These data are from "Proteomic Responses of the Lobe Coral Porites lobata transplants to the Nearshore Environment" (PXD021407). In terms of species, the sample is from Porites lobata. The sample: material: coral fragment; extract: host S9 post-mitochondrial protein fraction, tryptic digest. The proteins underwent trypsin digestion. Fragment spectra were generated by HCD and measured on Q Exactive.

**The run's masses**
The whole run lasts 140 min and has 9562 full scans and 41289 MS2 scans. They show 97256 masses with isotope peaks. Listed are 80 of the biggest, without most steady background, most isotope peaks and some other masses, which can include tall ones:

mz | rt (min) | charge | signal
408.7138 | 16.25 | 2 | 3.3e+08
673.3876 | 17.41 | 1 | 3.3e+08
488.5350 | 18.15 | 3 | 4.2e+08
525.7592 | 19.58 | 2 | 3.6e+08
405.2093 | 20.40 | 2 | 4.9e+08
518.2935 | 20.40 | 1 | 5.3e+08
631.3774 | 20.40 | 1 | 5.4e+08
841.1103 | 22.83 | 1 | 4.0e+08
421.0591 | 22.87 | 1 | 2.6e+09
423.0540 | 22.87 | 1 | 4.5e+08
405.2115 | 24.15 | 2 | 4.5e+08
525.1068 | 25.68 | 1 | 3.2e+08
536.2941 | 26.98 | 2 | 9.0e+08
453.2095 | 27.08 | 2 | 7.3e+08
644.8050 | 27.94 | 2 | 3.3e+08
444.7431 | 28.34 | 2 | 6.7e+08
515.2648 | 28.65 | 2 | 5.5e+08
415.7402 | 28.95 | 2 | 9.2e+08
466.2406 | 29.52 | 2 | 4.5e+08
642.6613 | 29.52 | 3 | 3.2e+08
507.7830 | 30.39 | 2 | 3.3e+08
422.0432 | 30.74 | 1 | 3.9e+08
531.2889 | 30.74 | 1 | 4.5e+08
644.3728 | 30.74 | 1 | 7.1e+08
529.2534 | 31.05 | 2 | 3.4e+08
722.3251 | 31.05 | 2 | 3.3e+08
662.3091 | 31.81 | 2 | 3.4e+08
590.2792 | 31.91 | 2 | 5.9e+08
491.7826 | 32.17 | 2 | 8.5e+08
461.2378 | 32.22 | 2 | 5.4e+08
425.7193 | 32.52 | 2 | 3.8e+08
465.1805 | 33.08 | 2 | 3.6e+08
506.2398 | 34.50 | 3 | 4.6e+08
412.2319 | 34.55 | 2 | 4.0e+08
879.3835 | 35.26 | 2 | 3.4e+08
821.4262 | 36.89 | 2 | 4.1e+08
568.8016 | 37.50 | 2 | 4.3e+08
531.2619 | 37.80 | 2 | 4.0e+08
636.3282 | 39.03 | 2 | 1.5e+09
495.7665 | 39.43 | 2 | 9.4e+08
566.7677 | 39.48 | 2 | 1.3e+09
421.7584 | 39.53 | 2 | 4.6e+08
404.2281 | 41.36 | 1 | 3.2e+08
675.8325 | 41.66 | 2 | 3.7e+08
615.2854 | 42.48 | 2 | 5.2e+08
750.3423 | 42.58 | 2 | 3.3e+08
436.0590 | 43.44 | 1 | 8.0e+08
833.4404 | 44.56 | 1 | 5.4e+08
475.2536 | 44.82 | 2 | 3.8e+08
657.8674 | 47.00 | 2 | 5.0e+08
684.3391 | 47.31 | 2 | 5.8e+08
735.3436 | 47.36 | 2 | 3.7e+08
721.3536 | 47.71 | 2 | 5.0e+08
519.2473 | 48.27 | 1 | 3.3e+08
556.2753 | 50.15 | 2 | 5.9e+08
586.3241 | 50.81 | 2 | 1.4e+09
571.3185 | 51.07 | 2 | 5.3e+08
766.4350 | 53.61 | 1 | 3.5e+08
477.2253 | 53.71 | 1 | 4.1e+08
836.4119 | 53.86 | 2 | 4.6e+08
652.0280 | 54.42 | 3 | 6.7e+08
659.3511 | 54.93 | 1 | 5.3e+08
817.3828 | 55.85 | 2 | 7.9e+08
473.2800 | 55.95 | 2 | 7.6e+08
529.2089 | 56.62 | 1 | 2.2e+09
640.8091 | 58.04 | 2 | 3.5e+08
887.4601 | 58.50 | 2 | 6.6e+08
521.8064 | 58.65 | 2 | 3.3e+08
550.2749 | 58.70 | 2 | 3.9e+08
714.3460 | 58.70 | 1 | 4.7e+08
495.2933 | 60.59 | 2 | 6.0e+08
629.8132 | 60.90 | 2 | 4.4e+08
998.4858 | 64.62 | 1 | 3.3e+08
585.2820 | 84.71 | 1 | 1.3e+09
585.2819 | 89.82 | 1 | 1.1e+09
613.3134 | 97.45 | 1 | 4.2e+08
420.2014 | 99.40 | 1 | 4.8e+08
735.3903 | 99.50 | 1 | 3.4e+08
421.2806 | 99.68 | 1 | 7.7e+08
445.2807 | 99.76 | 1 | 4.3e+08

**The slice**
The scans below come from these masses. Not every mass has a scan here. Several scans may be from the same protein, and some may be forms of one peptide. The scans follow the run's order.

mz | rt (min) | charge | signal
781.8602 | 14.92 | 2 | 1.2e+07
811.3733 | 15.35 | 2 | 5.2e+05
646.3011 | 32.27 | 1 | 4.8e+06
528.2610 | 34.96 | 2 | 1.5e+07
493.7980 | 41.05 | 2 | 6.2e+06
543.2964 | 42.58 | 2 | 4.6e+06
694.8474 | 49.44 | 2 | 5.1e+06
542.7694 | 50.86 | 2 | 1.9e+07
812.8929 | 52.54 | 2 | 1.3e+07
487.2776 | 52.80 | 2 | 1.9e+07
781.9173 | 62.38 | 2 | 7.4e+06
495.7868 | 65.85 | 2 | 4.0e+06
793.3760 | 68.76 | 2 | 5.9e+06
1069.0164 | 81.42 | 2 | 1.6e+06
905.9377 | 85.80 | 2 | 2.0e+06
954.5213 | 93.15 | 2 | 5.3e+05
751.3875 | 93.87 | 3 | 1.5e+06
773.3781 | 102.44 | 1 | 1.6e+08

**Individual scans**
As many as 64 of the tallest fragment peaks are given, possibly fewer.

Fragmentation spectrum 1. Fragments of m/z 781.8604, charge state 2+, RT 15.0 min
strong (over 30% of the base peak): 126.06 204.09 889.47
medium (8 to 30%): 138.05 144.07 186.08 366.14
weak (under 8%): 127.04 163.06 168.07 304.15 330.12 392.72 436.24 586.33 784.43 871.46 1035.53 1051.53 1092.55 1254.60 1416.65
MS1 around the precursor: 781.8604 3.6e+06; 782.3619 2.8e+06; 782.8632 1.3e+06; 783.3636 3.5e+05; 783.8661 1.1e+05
Best hit: unknown

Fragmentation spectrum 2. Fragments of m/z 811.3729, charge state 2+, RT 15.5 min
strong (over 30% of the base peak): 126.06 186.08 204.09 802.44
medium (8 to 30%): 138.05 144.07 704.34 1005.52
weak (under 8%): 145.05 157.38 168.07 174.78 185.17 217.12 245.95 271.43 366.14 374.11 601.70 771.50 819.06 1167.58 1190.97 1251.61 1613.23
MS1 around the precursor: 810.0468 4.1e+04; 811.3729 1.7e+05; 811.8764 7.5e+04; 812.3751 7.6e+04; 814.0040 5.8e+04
Best hit: no confident match

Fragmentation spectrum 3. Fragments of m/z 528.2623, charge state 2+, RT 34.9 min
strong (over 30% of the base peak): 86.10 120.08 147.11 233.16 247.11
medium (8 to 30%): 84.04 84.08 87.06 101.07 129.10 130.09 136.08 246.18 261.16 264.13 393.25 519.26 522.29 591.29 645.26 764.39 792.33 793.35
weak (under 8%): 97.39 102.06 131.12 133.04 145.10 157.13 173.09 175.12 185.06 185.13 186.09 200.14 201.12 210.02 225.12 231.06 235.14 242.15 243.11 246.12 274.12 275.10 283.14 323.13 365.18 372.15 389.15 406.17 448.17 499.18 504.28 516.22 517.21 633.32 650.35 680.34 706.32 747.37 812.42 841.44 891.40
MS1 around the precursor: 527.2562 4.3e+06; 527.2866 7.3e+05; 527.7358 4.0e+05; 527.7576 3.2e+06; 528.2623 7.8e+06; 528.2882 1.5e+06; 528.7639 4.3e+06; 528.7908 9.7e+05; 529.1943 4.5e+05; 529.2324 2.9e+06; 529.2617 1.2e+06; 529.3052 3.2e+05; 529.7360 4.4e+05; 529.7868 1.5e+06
Best hit: QYNQEFVK - very high
Annotation: 84.04 -> immonium E-H2O, 84.08 -> immonium K-NH3, 87.06 -> immonium N, 101.07 -> a1, 102.06 -> immonium E, 120.08 -> immonium F, 129.10 -> y1-H2O, 130.09 -> y1-NH3, 136.08 -> immonium Y, 147.11 -> y1, 243.11 -> NQ internal, 246.18 -> y2, 264.13 -> a2, 274.12 -> b2-H2O, 275.10 -> b2-NH3, 372.15 -> NQE internal, 389.15 -> b3-NH3, 393.25 -> y3, 406.17 -> b3, 504.28 -> y4-H2O, 516.22 -> b4-H2O, 517.21 -> b4-NH3, 519.26 -> precursor-H2O^2, 522.29 -> y4, 633.32 -> y5-NH3, 645.26 -> b5-H2O, 650.35 -> y5, 747.37 -> y6-NH3, 764.39 -> y6, 792.33 -> b6-H2O, 891.40 -> b7-H2O

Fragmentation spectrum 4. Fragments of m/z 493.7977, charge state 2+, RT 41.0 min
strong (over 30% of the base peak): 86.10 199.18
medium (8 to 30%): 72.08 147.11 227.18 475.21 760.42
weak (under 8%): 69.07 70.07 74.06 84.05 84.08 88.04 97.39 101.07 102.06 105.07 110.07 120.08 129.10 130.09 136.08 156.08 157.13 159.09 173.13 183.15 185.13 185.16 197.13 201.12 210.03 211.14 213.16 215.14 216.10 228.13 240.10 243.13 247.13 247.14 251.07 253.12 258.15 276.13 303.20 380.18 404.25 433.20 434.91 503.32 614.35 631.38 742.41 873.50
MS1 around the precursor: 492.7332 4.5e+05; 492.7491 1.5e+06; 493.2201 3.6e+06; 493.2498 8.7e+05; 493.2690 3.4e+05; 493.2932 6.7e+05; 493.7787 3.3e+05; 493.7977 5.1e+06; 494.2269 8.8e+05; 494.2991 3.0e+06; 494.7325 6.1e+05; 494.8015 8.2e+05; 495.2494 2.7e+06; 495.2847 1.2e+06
Best hit: ILEQVTGVK - very high
Annotation: 72.08 -> immonium V, 74.06 -> immonium T, 84.05 -> immonium E-H2O, 84.08 -> immonium K-NH3, 86.10 -> immonium L/I, 101.07 -> immonium Q, 102.06 -> immonium E, 129.10 -> y1-H2O, 130.09 -> y1-NH3, 147.11 -> y1, 173.13 -> VT-CO internal, 199.18 -> a2, 201.12 -> VT internal, 215.14 -> LE-CO internal, 227.18 -> b2, 228.13 -> QV internal, 243.13 -> LE internal, 258.15 -> VTG internal, 303.20 -> y3, 404.25 -> y4, 503.32 -> y5, 614.35 -> y6-NH3, 631.38 -> y6, 742.41 -> y7-H2O, 760.42 -> y7, 873.50 -> y8

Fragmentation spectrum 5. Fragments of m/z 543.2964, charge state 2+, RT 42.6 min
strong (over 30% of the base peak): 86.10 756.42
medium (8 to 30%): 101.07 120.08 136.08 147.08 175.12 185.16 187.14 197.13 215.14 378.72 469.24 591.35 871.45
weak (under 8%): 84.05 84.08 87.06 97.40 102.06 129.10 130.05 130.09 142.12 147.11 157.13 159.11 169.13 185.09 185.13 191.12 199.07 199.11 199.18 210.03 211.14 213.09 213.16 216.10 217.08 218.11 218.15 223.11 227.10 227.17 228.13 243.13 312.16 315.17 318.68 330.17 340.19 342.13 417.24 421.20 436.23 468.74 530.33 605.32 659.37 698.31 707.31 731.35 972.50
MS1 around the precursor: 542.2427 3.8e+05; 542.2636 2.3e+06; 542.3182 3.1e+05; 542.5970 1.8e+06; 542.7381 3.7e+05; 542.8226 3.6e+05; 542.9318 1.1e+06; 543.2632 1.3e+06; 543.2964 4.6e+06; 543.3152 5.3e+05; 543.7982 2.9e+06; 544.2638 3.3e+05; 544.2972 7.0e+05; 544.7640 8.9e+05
Best hit: ITDPEIIER - high / ITDPEILER - very low
The I/L forms fit the peaks equally well.
Annotation under the best match: 84.05 -> immonium E-H2O, 86.10 -> immonium L/I, 102.06 -> immonium E, 175.12 -> y1, 185.09 -> DP-CO internal, 187.14 -> a2, 197.13 -> b2-H2O, 199.07 -> TD-H2O internal, 199.11 -> PE-CO internal, 199.18 -> II-CO internal, 213.09 -> DP internal, 215.14 -> b2, 217.08 -> TD internal, 227.10 -> PE internal, 227.17 -> II internal, 243.13 -> EI internal, 312.16 -> b3-H2O, 330.17 -> b3, 340.19 -> PEI internal, 342.13 -> DPE internal, 378.72 -> y6^2, 417.24 -> y3, 436.23 -> y7^2, 530.33 -> y4, 659.37 -> y5, 756.42 -> y6, 871.45 -> y7, 972.50 -> y8

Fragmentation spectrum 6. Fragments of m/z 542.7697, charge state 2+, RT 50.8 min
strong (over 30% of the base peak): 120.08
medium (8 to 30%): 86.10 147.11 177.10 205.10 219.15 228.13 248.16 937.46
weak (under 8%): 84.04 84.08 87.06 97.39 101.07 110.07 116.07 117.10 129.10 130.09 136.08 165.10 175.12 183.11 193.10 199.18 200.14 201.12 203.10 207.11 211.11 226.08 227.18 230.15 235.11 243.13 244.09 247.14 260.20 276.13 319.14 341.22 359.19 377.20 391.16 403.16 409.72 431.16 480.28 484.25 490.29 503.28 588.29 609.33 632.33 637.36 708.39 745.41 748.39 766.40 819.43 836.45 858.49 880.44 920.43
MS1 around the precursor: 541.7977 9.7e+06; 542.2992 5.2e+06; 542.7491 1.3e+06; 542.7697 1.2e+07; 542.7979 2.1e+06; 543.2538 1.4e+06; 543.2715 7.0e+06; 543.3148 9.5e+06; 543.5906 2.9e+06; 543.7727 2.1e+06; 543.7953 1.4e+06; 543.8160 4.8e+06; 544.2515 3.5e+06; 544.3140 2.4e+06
Best hit: FGNEFLETK - very high
Annotation: 84.04 -> immonium E-H2O, 84.08 -> immonium K-NH3, 86.10 -> immonium L/I, 87.06 -> immonium N, 120.08 -> immonium F, 129.10 -> y1-H2O, 130.09 -> y1-NH3, 147.11 -> y1, 177.10 -> a2, 205.10 -> b2, 226.08 -> NE-H2O internal, 230.15 -> y2-H2O, 243.13 -> LE internal, 244.09 -> NE internal, 248.16 -> y2, 319.14 -> b3, 359.19 -> y3-H2O, 377.20 -> y3, 391.16 -> NEF internal, 431.16 -> b4-NH3, 490.29 -> y4, 637.36 -> y5, 748.39 -> y6-H2O, 766.40 -> y6, 880.44 -> y7, 937.46 -> y8
Likely interfering peptide: VFQVEYAVK [z=2] - 247.14 -> b2, 480.28 -> y4, 609.33 -> y5, 708.39 -> y6, 836.45 -> y7

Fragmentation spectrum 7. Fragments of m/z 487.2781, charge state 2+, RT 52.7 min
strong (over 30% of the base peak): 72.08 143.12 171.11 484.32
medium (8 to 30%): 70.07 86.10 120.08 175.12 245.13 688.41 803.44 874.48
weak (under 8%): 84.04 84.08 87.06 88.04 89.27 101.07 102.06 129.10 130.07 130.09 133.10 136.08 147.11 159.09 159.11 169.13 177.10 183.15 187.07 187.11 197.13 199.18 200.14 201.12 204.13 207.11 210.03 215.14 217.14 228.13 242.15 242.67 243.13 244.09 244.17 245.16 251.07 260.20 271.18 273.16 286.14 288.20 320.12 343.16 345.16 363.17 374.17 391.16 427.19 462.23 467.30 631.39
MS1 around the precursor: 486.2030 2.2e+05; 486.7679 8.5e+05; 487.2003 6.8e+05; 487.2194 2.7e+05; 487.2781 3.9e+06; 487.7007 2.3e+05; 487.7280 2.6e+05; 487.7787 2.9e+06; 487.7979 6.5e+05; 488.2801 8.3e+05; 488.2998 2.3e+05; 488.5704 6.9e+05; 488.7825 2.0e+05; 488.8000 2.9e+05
Best hit: VADGFPVIR - very high
Annotation: 70.07 -> immonium P, 72.08 -> immonium V, 86.10 -> immonium L/I, 88.04 -> immonium D, 120.08 -> immonium F, 143.12 -> a2, 169.13 -> PV-CO internal, 171.11 -> b2, 175.12 -> y1, 187.07 -> AD internal, 197.13 -> PV internal, 242.67 -> y4^2, 244.09 -> ADG internal, 271.18 -> y2-NH3, 286.14 -> b3, 288.20 -> y2, 320.12 -> DGF internal, 343.16 -> b4, 391.16 -> ADGF internal, 467.30 -> y4-NH3, 484.32 -> y4, 631.39 -> y5, 688.41 -> y6, 803.44 -> y7, 874.48 -> y8

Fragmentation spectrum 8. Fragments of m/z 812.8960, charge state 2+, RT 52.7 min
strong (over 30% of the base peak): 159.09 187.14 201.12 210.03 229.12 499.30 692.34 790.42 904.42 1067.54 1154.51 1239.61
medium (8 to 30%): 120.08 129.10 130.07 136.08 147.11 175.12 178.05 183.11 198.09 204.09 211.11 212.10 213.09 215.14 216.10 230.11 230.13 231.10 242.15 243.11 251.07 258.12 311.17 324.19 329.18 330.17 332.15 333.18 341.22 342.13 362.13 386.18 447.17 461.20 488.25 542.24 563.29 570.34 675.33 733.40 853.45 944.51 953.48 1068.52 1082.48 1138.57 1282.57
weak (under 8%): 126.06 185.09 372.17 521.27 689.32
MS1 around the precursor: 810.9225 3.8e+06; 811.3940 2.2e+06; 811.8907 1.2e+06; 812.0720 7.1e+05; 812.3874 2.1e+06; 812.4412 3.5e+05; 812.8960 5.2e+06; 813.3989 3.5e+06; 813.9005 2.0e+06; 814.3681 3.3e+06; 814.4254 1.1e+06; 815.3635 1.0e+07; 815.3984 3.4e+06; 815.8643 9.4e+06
Best hit: WAQTANYGYAPNLR - very high
Annotation: 136.08 -> immonium Y, 159.09 -> immonium W, 175.12 -> y1, 230.13 -> a2, 258.12 -> b2, 386.18 -> b3, 499.30 -> y4, 570.34 -> y5, 675.33 -> y12-H2O^2, 733.40 -> y6, 790.42 -> y7, 953.48 -> y8, 1067.54 -> y9, 1138.57 -> y10, 1239.61 -> y11

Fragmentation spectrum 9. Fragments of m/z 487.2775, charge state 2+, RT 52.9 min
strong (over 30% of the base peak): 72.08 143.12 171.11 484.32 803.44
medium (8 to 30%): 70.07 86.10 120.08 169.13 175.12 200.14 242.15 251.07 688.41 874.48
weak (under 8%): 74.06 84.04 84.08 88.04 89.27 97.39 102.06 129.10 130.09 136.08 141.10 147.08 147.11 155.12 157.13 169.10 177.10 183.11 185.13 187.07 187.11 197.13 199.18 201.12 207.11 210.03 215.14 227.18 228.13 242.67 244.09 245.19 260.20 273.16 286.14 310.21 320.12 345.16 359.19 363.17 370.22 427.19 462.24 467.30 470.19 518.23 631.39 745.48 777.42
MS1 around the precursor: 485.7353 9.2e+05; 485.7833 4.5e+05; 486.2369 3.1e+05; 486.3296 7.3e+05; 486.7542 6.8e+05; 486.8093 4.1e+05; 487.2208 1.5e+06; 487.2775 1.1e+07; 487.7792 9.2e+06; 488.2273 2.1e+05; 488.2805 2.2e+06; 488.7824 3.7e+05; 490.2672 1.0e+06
Same precursor as scan 7 and at about the same time. Shared peaks include that scan's b3, y1, y4, y4^2, y5, y6, y7 and y8.
Best hit: VADGFPVIR - very high
Annotation: 70.07 -> immonium P, 72.08 -> immonium V, 86.10 -> immonium L/I, 88.04 -> immonium D, 120.08 -> immonium F, 143.12 -> a2, 169.13 -> PV-CO internal, 171.11 -> b2, 175.12 -> y1, 187.07 -> AD internal, 197.13 -> PV internal, 242.67 -> y4^2, 244.09 -> ADG internal, 286.14 -> b3, 310.21 -> PVI internal, 320.12 -> DGF internal, 467.30 -> y4-NH3, 484.32 -> y4, 631.39 -> y5, 688.41 -> y6, 803.44 -> y7, 874.48 -> y8

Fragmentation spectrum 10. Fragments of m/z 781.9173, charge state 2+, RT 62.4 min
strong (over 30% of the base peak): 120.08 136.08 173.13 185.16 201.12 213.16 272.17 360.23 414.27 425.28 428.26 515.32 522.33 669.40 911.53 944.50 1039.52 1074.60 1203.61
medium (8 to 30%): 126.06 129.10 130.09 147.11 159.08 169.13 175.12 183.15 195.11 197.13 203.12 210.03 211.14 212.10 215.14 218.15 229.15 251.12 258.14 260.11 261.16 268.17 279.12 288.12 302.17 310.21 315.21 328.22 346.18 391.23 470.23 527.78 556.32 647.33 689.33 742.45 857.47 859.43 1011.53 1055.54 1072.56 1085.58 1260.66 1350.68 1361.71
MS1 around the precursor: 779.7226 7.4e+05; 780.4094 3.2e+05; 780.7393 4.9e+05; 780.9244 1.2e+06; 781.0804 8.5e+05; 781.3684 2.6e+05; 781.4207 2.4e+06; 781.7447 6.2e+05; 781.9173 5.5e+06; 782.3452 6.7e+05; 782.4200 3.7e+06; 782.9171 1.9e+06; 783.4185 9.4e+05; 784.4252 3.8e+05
Best hit: VLFMQSDGGLTPVAK - very high
Annotation: 120.08 -> immonium F, 129.10 -> y1-H2O, 130.09 -> y1-NH3, 147.11 -> y1, 185.16 -> a2, 201.12 -> y2-NH3, 213.16 -> b2, 218.15 -> y2, 268.17 -> PVA internal, 360.23 -> b3, 414.27 -> y4, 515.32 -> y5, 527.78 -> y11-H2O^2, 689.33 -> b6-NH3, 742.45 -> y8, 857.47 -> y9, 944.50 -> y10, 1055.54 -> y11-NH3, 1072.56 -> y11, 1203.61 -> y12, 1350.68 -> y13

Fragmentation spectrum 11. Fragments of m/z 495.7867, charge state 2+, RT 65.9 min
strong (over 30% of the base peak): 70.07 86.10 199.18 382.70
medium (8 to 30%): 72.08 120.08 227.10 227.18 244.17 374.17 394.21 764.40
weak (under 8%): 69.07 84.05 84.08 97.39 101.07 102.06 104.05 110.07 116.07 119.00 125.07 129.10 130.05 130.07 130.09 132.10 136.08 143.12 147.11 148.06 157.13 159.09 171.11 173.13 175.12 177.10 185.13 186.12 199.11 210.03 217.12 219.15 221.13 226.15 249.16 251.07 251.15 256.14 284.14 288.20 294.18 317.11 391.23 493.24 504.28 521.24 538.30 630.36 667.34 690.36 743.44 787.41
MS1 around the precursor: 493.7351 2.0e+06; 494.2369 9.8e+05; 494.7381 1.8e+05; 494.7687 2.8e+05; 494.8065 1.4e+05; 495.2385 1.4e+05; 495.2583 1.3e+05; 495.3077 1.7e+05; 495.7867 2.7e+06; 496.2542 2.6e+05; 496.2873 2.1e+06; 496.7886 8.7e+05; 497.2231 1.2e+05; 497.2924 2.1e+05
Best hit: ILPEFFPK - very high
Annotation: 70.07 -> immonium P, 84.05 -> immonium E-H2O, 84.08 -> immonium K-NH3, 86.10 -> immonium L/I, 102.06 -> immonium E, 120.08 -> immonium F, 129.10 -> y1-H2O, 130.09 -> y1-NH3, 147.11 -> y1, 199.11 -> PE-CO internal, 199.18 -> a2, 226.15 -> y2-H2O, 227.10 -> PE internal, 227.18 -> b2, 244.17 -> y2, 374.17 -> PEF internal, 382.70 -> y6^2, 391.23 -> y3, 521.24 -> PEFF internal, 538.30 -> y4, 667.34 -> y5, 764.40 -> y6

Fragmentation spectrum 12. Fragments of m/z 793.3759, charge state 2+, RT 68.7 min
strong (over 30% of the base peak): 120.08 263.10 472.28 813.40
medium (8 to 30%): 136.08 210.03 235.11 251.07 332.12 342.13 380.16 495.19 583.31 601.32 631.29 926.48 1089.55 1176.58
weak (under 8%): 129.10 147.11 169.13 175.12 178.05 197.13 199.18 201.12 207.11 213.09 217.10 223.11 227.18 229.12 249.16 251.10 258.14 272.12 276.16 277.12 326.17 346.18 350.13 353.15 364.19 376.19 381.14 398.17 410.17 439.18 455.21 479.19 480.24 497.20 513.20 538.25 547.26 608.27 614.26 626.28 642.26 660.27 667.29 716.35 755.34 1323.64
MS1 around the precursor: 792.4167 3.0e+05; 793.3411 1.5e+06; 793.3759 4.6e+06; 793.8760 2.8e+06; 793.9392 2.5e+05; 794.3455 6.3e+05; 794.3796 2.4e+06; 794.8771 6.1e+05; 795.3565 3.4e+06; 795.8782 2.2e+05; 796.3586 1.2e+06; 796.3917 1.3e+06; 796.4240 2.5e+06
Best hit: FDFSYLPDEPVEK - very high
Annotation: 120.08 -> immonium F, 129.10 -> y1-H2O, 136.08 -> immonium Y, 147.11 -> y1, 169.13 -> PV-CO internal, 197.13 -> PV internal, 201.12 -> VE-CO internal, 213.09 -> PD internal, 223.11 -> SY-CO internal, 229.12 -> VE internal, 235.11 -> a2, 251.10 -> SY internal, 258.14 -> y2-H2O, 263.10 -> b2, 276.16 -> y2, 326.17 -> LPD internal, 332.12 -> DFS-H2O internal, 342.13 -> PDE internal, 346.18 -> SYL-H2O internal, 350.13 -> DFS internal, 364.19 -> SYL internal, 380.16 -> FSY-H2O internal, 398.17 -> FSY internal, 410.17 -> b3, 439.18 -> PDEP internal, 455.21 -> LPDE internal, 472.28 -> y4, 479.19 -> b4-H2O, 497.20 -> b4, 513.20 -> DFSY internal, 538.25 -> PDEPV internal, 583.31 -> y5-H2O, 601.32 -> y5, 642.26 -> b5-H2O, 660.27 -> b5, 667.29 -> PDEPVE internal, 716.35 -> y6, 755.34 -> b6-H2O, 813.40 -> y7, 926.48 -> y8, 1089.55 -> y9, 1176.58 -> y10, 1323.64 -> y11

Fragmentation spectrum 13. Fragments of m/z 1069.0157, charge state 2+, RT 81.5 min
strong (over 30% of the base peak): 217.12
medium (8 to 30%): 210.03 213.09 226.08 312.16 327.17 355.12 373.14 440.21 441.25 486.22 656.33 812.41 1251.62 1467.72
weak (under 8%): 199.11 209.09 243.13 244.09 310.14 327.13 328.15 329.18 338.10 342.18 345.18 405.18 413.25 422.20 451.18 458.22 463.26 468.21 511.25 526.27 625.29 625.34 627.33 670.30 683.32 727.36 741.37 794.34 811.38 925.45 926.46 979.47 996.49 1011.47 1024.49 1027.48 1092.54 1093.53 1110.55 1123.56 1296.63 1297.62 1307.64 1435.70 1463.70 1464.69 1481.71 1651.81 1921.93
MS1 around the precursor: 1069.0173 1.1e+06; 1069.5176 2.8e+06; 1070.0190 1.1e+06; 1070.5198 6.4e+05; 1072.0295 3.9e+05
Best hit: ENELPSPPFVWNAPDVQPT - very high
Annotation: 199.11 -> y2-H2O, 213.09 -> PD internal, 217.12 -> y2, 226.08 -> b2-H2O, 243.13 -> EL internal, 244.09 -> b2, 312.16 -> PDV internal, 327.17 -> y3-H2O, 328.15 -> y3-NH3, 342.18 -> PPF internal, 345.18 -> y3, 355.12 -> b3-H2O, 373.14 -> b3, 440.21 -> PDVQ internal, 441.25 -> PPFV internal, 458.22 -> a4, 468.21 -> b4-H2O, 486.22 -> b4, 526.27 -> PSPPF internal, 625.34 -> PSPPFV internal, 627.33 -> PPFVW internal, 656.33 -> y6, 670.30 -> b6, 727.36 -> y7, 741.37 -> PPFVWN internal, 1011.47 -> b9, 1027.48 -> y9, 1092.54 -> b10-H2O, 1093.53 -> b10-NH3, 1110.55 -> b10, 1296.63 -> b11, 1463.70 -> b13-H2O, 1464.69 -> b13-NH3, 1467.72 -> y13, 1481.71 -> b13, 1651.81 -> y15

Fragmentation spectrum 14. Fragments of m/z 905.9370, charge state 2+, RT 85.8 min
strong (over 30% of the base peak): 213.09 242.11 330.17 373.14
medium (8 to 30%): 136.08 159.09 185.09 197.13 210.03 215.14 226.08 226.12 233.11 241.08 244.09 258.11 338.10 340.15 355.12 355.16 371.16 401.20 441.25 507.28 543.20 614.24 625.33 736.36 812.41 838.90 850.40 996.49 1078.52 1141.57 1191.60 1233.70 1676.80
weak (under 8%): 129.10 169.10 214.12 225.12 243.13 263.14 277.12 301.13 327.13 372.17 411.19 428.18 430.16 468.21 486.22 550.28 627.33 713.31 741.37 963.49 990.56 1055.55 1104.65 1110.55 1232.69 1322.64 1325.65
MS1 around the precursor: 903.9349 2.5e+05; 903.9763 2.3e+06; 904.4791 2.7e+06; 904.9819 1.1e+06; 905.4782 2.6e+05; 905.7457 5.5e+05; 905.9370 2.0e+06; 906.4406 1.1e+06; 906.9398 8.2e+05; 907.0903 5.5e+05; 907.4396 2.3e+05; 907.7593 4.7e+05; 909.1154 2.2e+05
Against scan 13, the neutral mass is about 326.16 Da lighter. The peaks in common include scan 13's b2, b3, b4 and b10. Shifted by that mass: scan 13's y6 to 330.17 (y3 here), y7 to 401.20 (y4 here), y13 to 1141.57 (y10 here), y15 to 1325.65 (y12 here).
Best hit: ENELPSPPFVWNAPDV - very high
Annotation: 159.09 -> immonium W, 226.08 -> b2-H2O, 233.11 -> y2, 244.09 -> b2, 330.17 -> y3, 355.12 -> b3-H2O, 372.17 -> WNA internal, 373.14 -> b3, 401.20 -> y4, 441.25 -> PPFV internal, 468.21 -> b4-H2O, 486.22 -> b4, 625.33 -> PSPPFV internal, 627.33 -> PPFVW internal, 741.37 -> PPFVWN internal, 1110.55 -> b10, 1141.57 -> y10, 1325.65 -> y12

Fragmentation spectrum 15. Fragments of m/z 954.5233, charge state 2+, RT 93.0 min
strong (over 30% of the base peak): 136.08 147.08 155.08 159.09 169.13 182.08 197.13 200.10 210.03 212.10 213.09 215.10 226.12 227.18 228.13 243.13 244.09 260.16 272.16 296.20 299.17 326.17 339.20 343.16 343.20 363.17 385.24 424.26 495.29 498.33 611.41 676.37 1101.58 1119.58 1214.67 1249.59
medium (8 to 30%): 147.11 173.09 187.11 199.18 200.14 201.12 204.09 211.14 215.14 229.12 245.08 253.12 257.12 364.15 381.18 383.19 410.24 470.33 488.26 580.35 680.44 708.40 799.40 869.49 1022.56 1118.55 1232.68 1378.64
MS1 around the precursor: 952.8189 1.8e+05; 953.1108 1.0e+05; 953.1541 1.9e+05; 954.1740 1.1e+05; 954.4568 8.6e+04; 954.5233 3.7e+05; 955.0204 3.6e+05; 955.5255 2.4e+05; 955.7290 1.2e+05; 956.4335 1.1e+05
Best hit: LITGLIEEYSLPVVQAY - very high
Annotation: 136.08 -> immonium Y, 182.08 -> y1, 199.18 -> a2, 227.18 -> b2, 253.12 -> y2, 272.16 -> ITG internal, 296.20 -> PVV internal, 299.17 -> VQA internal, 363.17 -> y3-H2O, 364.15 -> y3-NH3, 381.18 -> y3, 385.24 -> b4, 424.26 -> PVVQ internal, 470.33 -> a5, 495.29 -> PVVQA internal, 498.33 -> b5, 611.41 -> b6, 676.37 -> y6, 869.49 -> b8, 1101.58 -> b10-H2O, 1214.67 -> b11-H2O, 1232.68 -> b11

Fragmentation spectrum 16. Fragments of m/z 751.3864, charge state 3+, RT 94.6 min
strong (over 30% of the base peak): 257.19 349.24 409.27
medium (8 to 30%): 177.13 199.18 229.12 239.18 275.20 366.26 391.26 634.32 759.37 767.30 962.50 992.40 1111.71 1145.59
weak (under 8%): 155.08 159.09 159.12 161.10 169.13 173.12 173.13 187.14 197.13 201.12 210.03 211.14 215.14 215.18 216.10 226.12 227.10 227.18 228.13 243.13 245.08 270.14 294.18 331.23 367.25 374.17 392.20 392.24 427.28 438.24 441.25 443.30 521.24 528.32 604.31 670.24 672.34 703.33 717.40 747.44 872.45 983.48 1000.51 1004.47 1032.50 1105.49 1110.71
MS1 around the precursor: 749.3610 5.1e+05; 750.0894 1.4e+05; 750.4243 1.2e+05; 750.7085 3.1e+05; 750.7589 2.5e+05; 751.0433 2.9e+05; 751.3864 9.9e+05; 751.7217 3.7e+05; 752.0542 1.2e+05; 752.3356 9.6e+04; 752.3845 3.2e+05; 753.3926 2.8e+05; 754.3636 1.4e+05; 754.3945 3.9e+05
Best hit: LTDPEFPFGFVQLSSFYQK with an M+2 precursor - high
Annotation: 187.14 -> a2, 197.13 -> b2-H2O, 215.14 -> b2, 438.24 -> y3, 672.34 -> y5, 703.33 -> b6, 759.37 -> y6, 872.45 -> y7, 983.48 -> y8-NH3, 1000.51 -> y8, 1004.47 -> b9

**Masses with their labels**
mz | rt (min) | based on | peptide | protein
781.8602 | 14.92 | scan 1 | no label | -
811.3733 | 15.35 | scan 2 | no label | -
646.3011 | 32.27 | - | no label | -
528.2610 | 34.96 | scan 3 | QYNQEFVK | Thiaminase-2/PQQC domain-containing protein (A0ABN8NLZ3)
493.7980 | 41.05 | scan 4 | ILEQVTGVK | 5-oxoprolinase (A0ABN8PBY8)
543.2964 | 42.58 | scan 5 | ITDPEIIER | 5-oxoprolinase (A0ABN8PBY8)
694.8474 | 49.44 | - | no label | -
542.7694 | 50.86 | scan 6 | FGNEFLETK | Sialate O-acetylesterase domain-containing protein (A0ABN8NWM7)
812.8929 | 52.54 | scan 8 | WAQTANYGYAPNLR | Sialate O-acetylesterase domain-containing protein (A0ABN8NWM7)
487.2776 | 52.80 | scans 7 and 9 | VADGFPVIR | Sialate O-acetylesterase domain-containing protein (A0ABN8NWM7)
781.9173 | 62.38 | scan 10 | VLFMQSDGGLTPVAK | 5-oxoprolinase (A0ABN8PBY8)
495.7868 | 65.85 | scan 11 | ILPEFFPK | 5-oxoprolinase (A0ABN8PBY8)
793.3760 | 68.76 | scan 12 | FDFSYLPDEPVEK | Thiaminase-2/PQQC domain-containing protein (A0ABN8NLZ3)
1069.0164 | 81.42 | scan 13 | ENELPSPPFVWNAPDVQPT | Sialate O-acetylesterase domain-containing protein (A0ABN8NWM7)
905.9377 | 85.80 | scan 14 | ENELPSPPFVWNAPDV | Sialate O-acetylesterase domain-containing protein (A0ABN8NWM7)
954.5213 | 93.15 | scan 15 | LITGLIEEYSLPVVQAY | 5-oxoprolinase (A0ABN8PBY8)
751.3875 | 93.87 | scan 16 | LTDPEFPFGFVQLSSFYQK with an M+2 precursor | Sialate O-acetylesterase domain-containing protein (A0ABN8NWM7)
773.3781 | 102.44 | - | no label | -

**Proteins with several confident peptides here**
- Scans 3 and 12: 2 peptides of Thiaminase-2/PQQC domain-containing protein (PLOB_00018663, A0ABN8NLZ3). These scans cover residues 21-33 and 119-126 of its 252 residues.
- Scans 4, 5, 10, 11 and 15: 5 peptides of 5-oxoprolinase (PLOB_00040927, A0ABN8PBY8). These scans cover residues 58-66, 273-287, 409-416, 949-965 and 1158-1166 of its 1311 residues.
- Scans 6, 7, 8, 9, 13, 14 and 16: 6 peptides of Sialate O-acetylesterase domain-containing protein (PLOB_00031542, A0ABN8NWM7). These scans cover residues 72-80, 325-343, 346-368 and 524-542 of its 543 residues.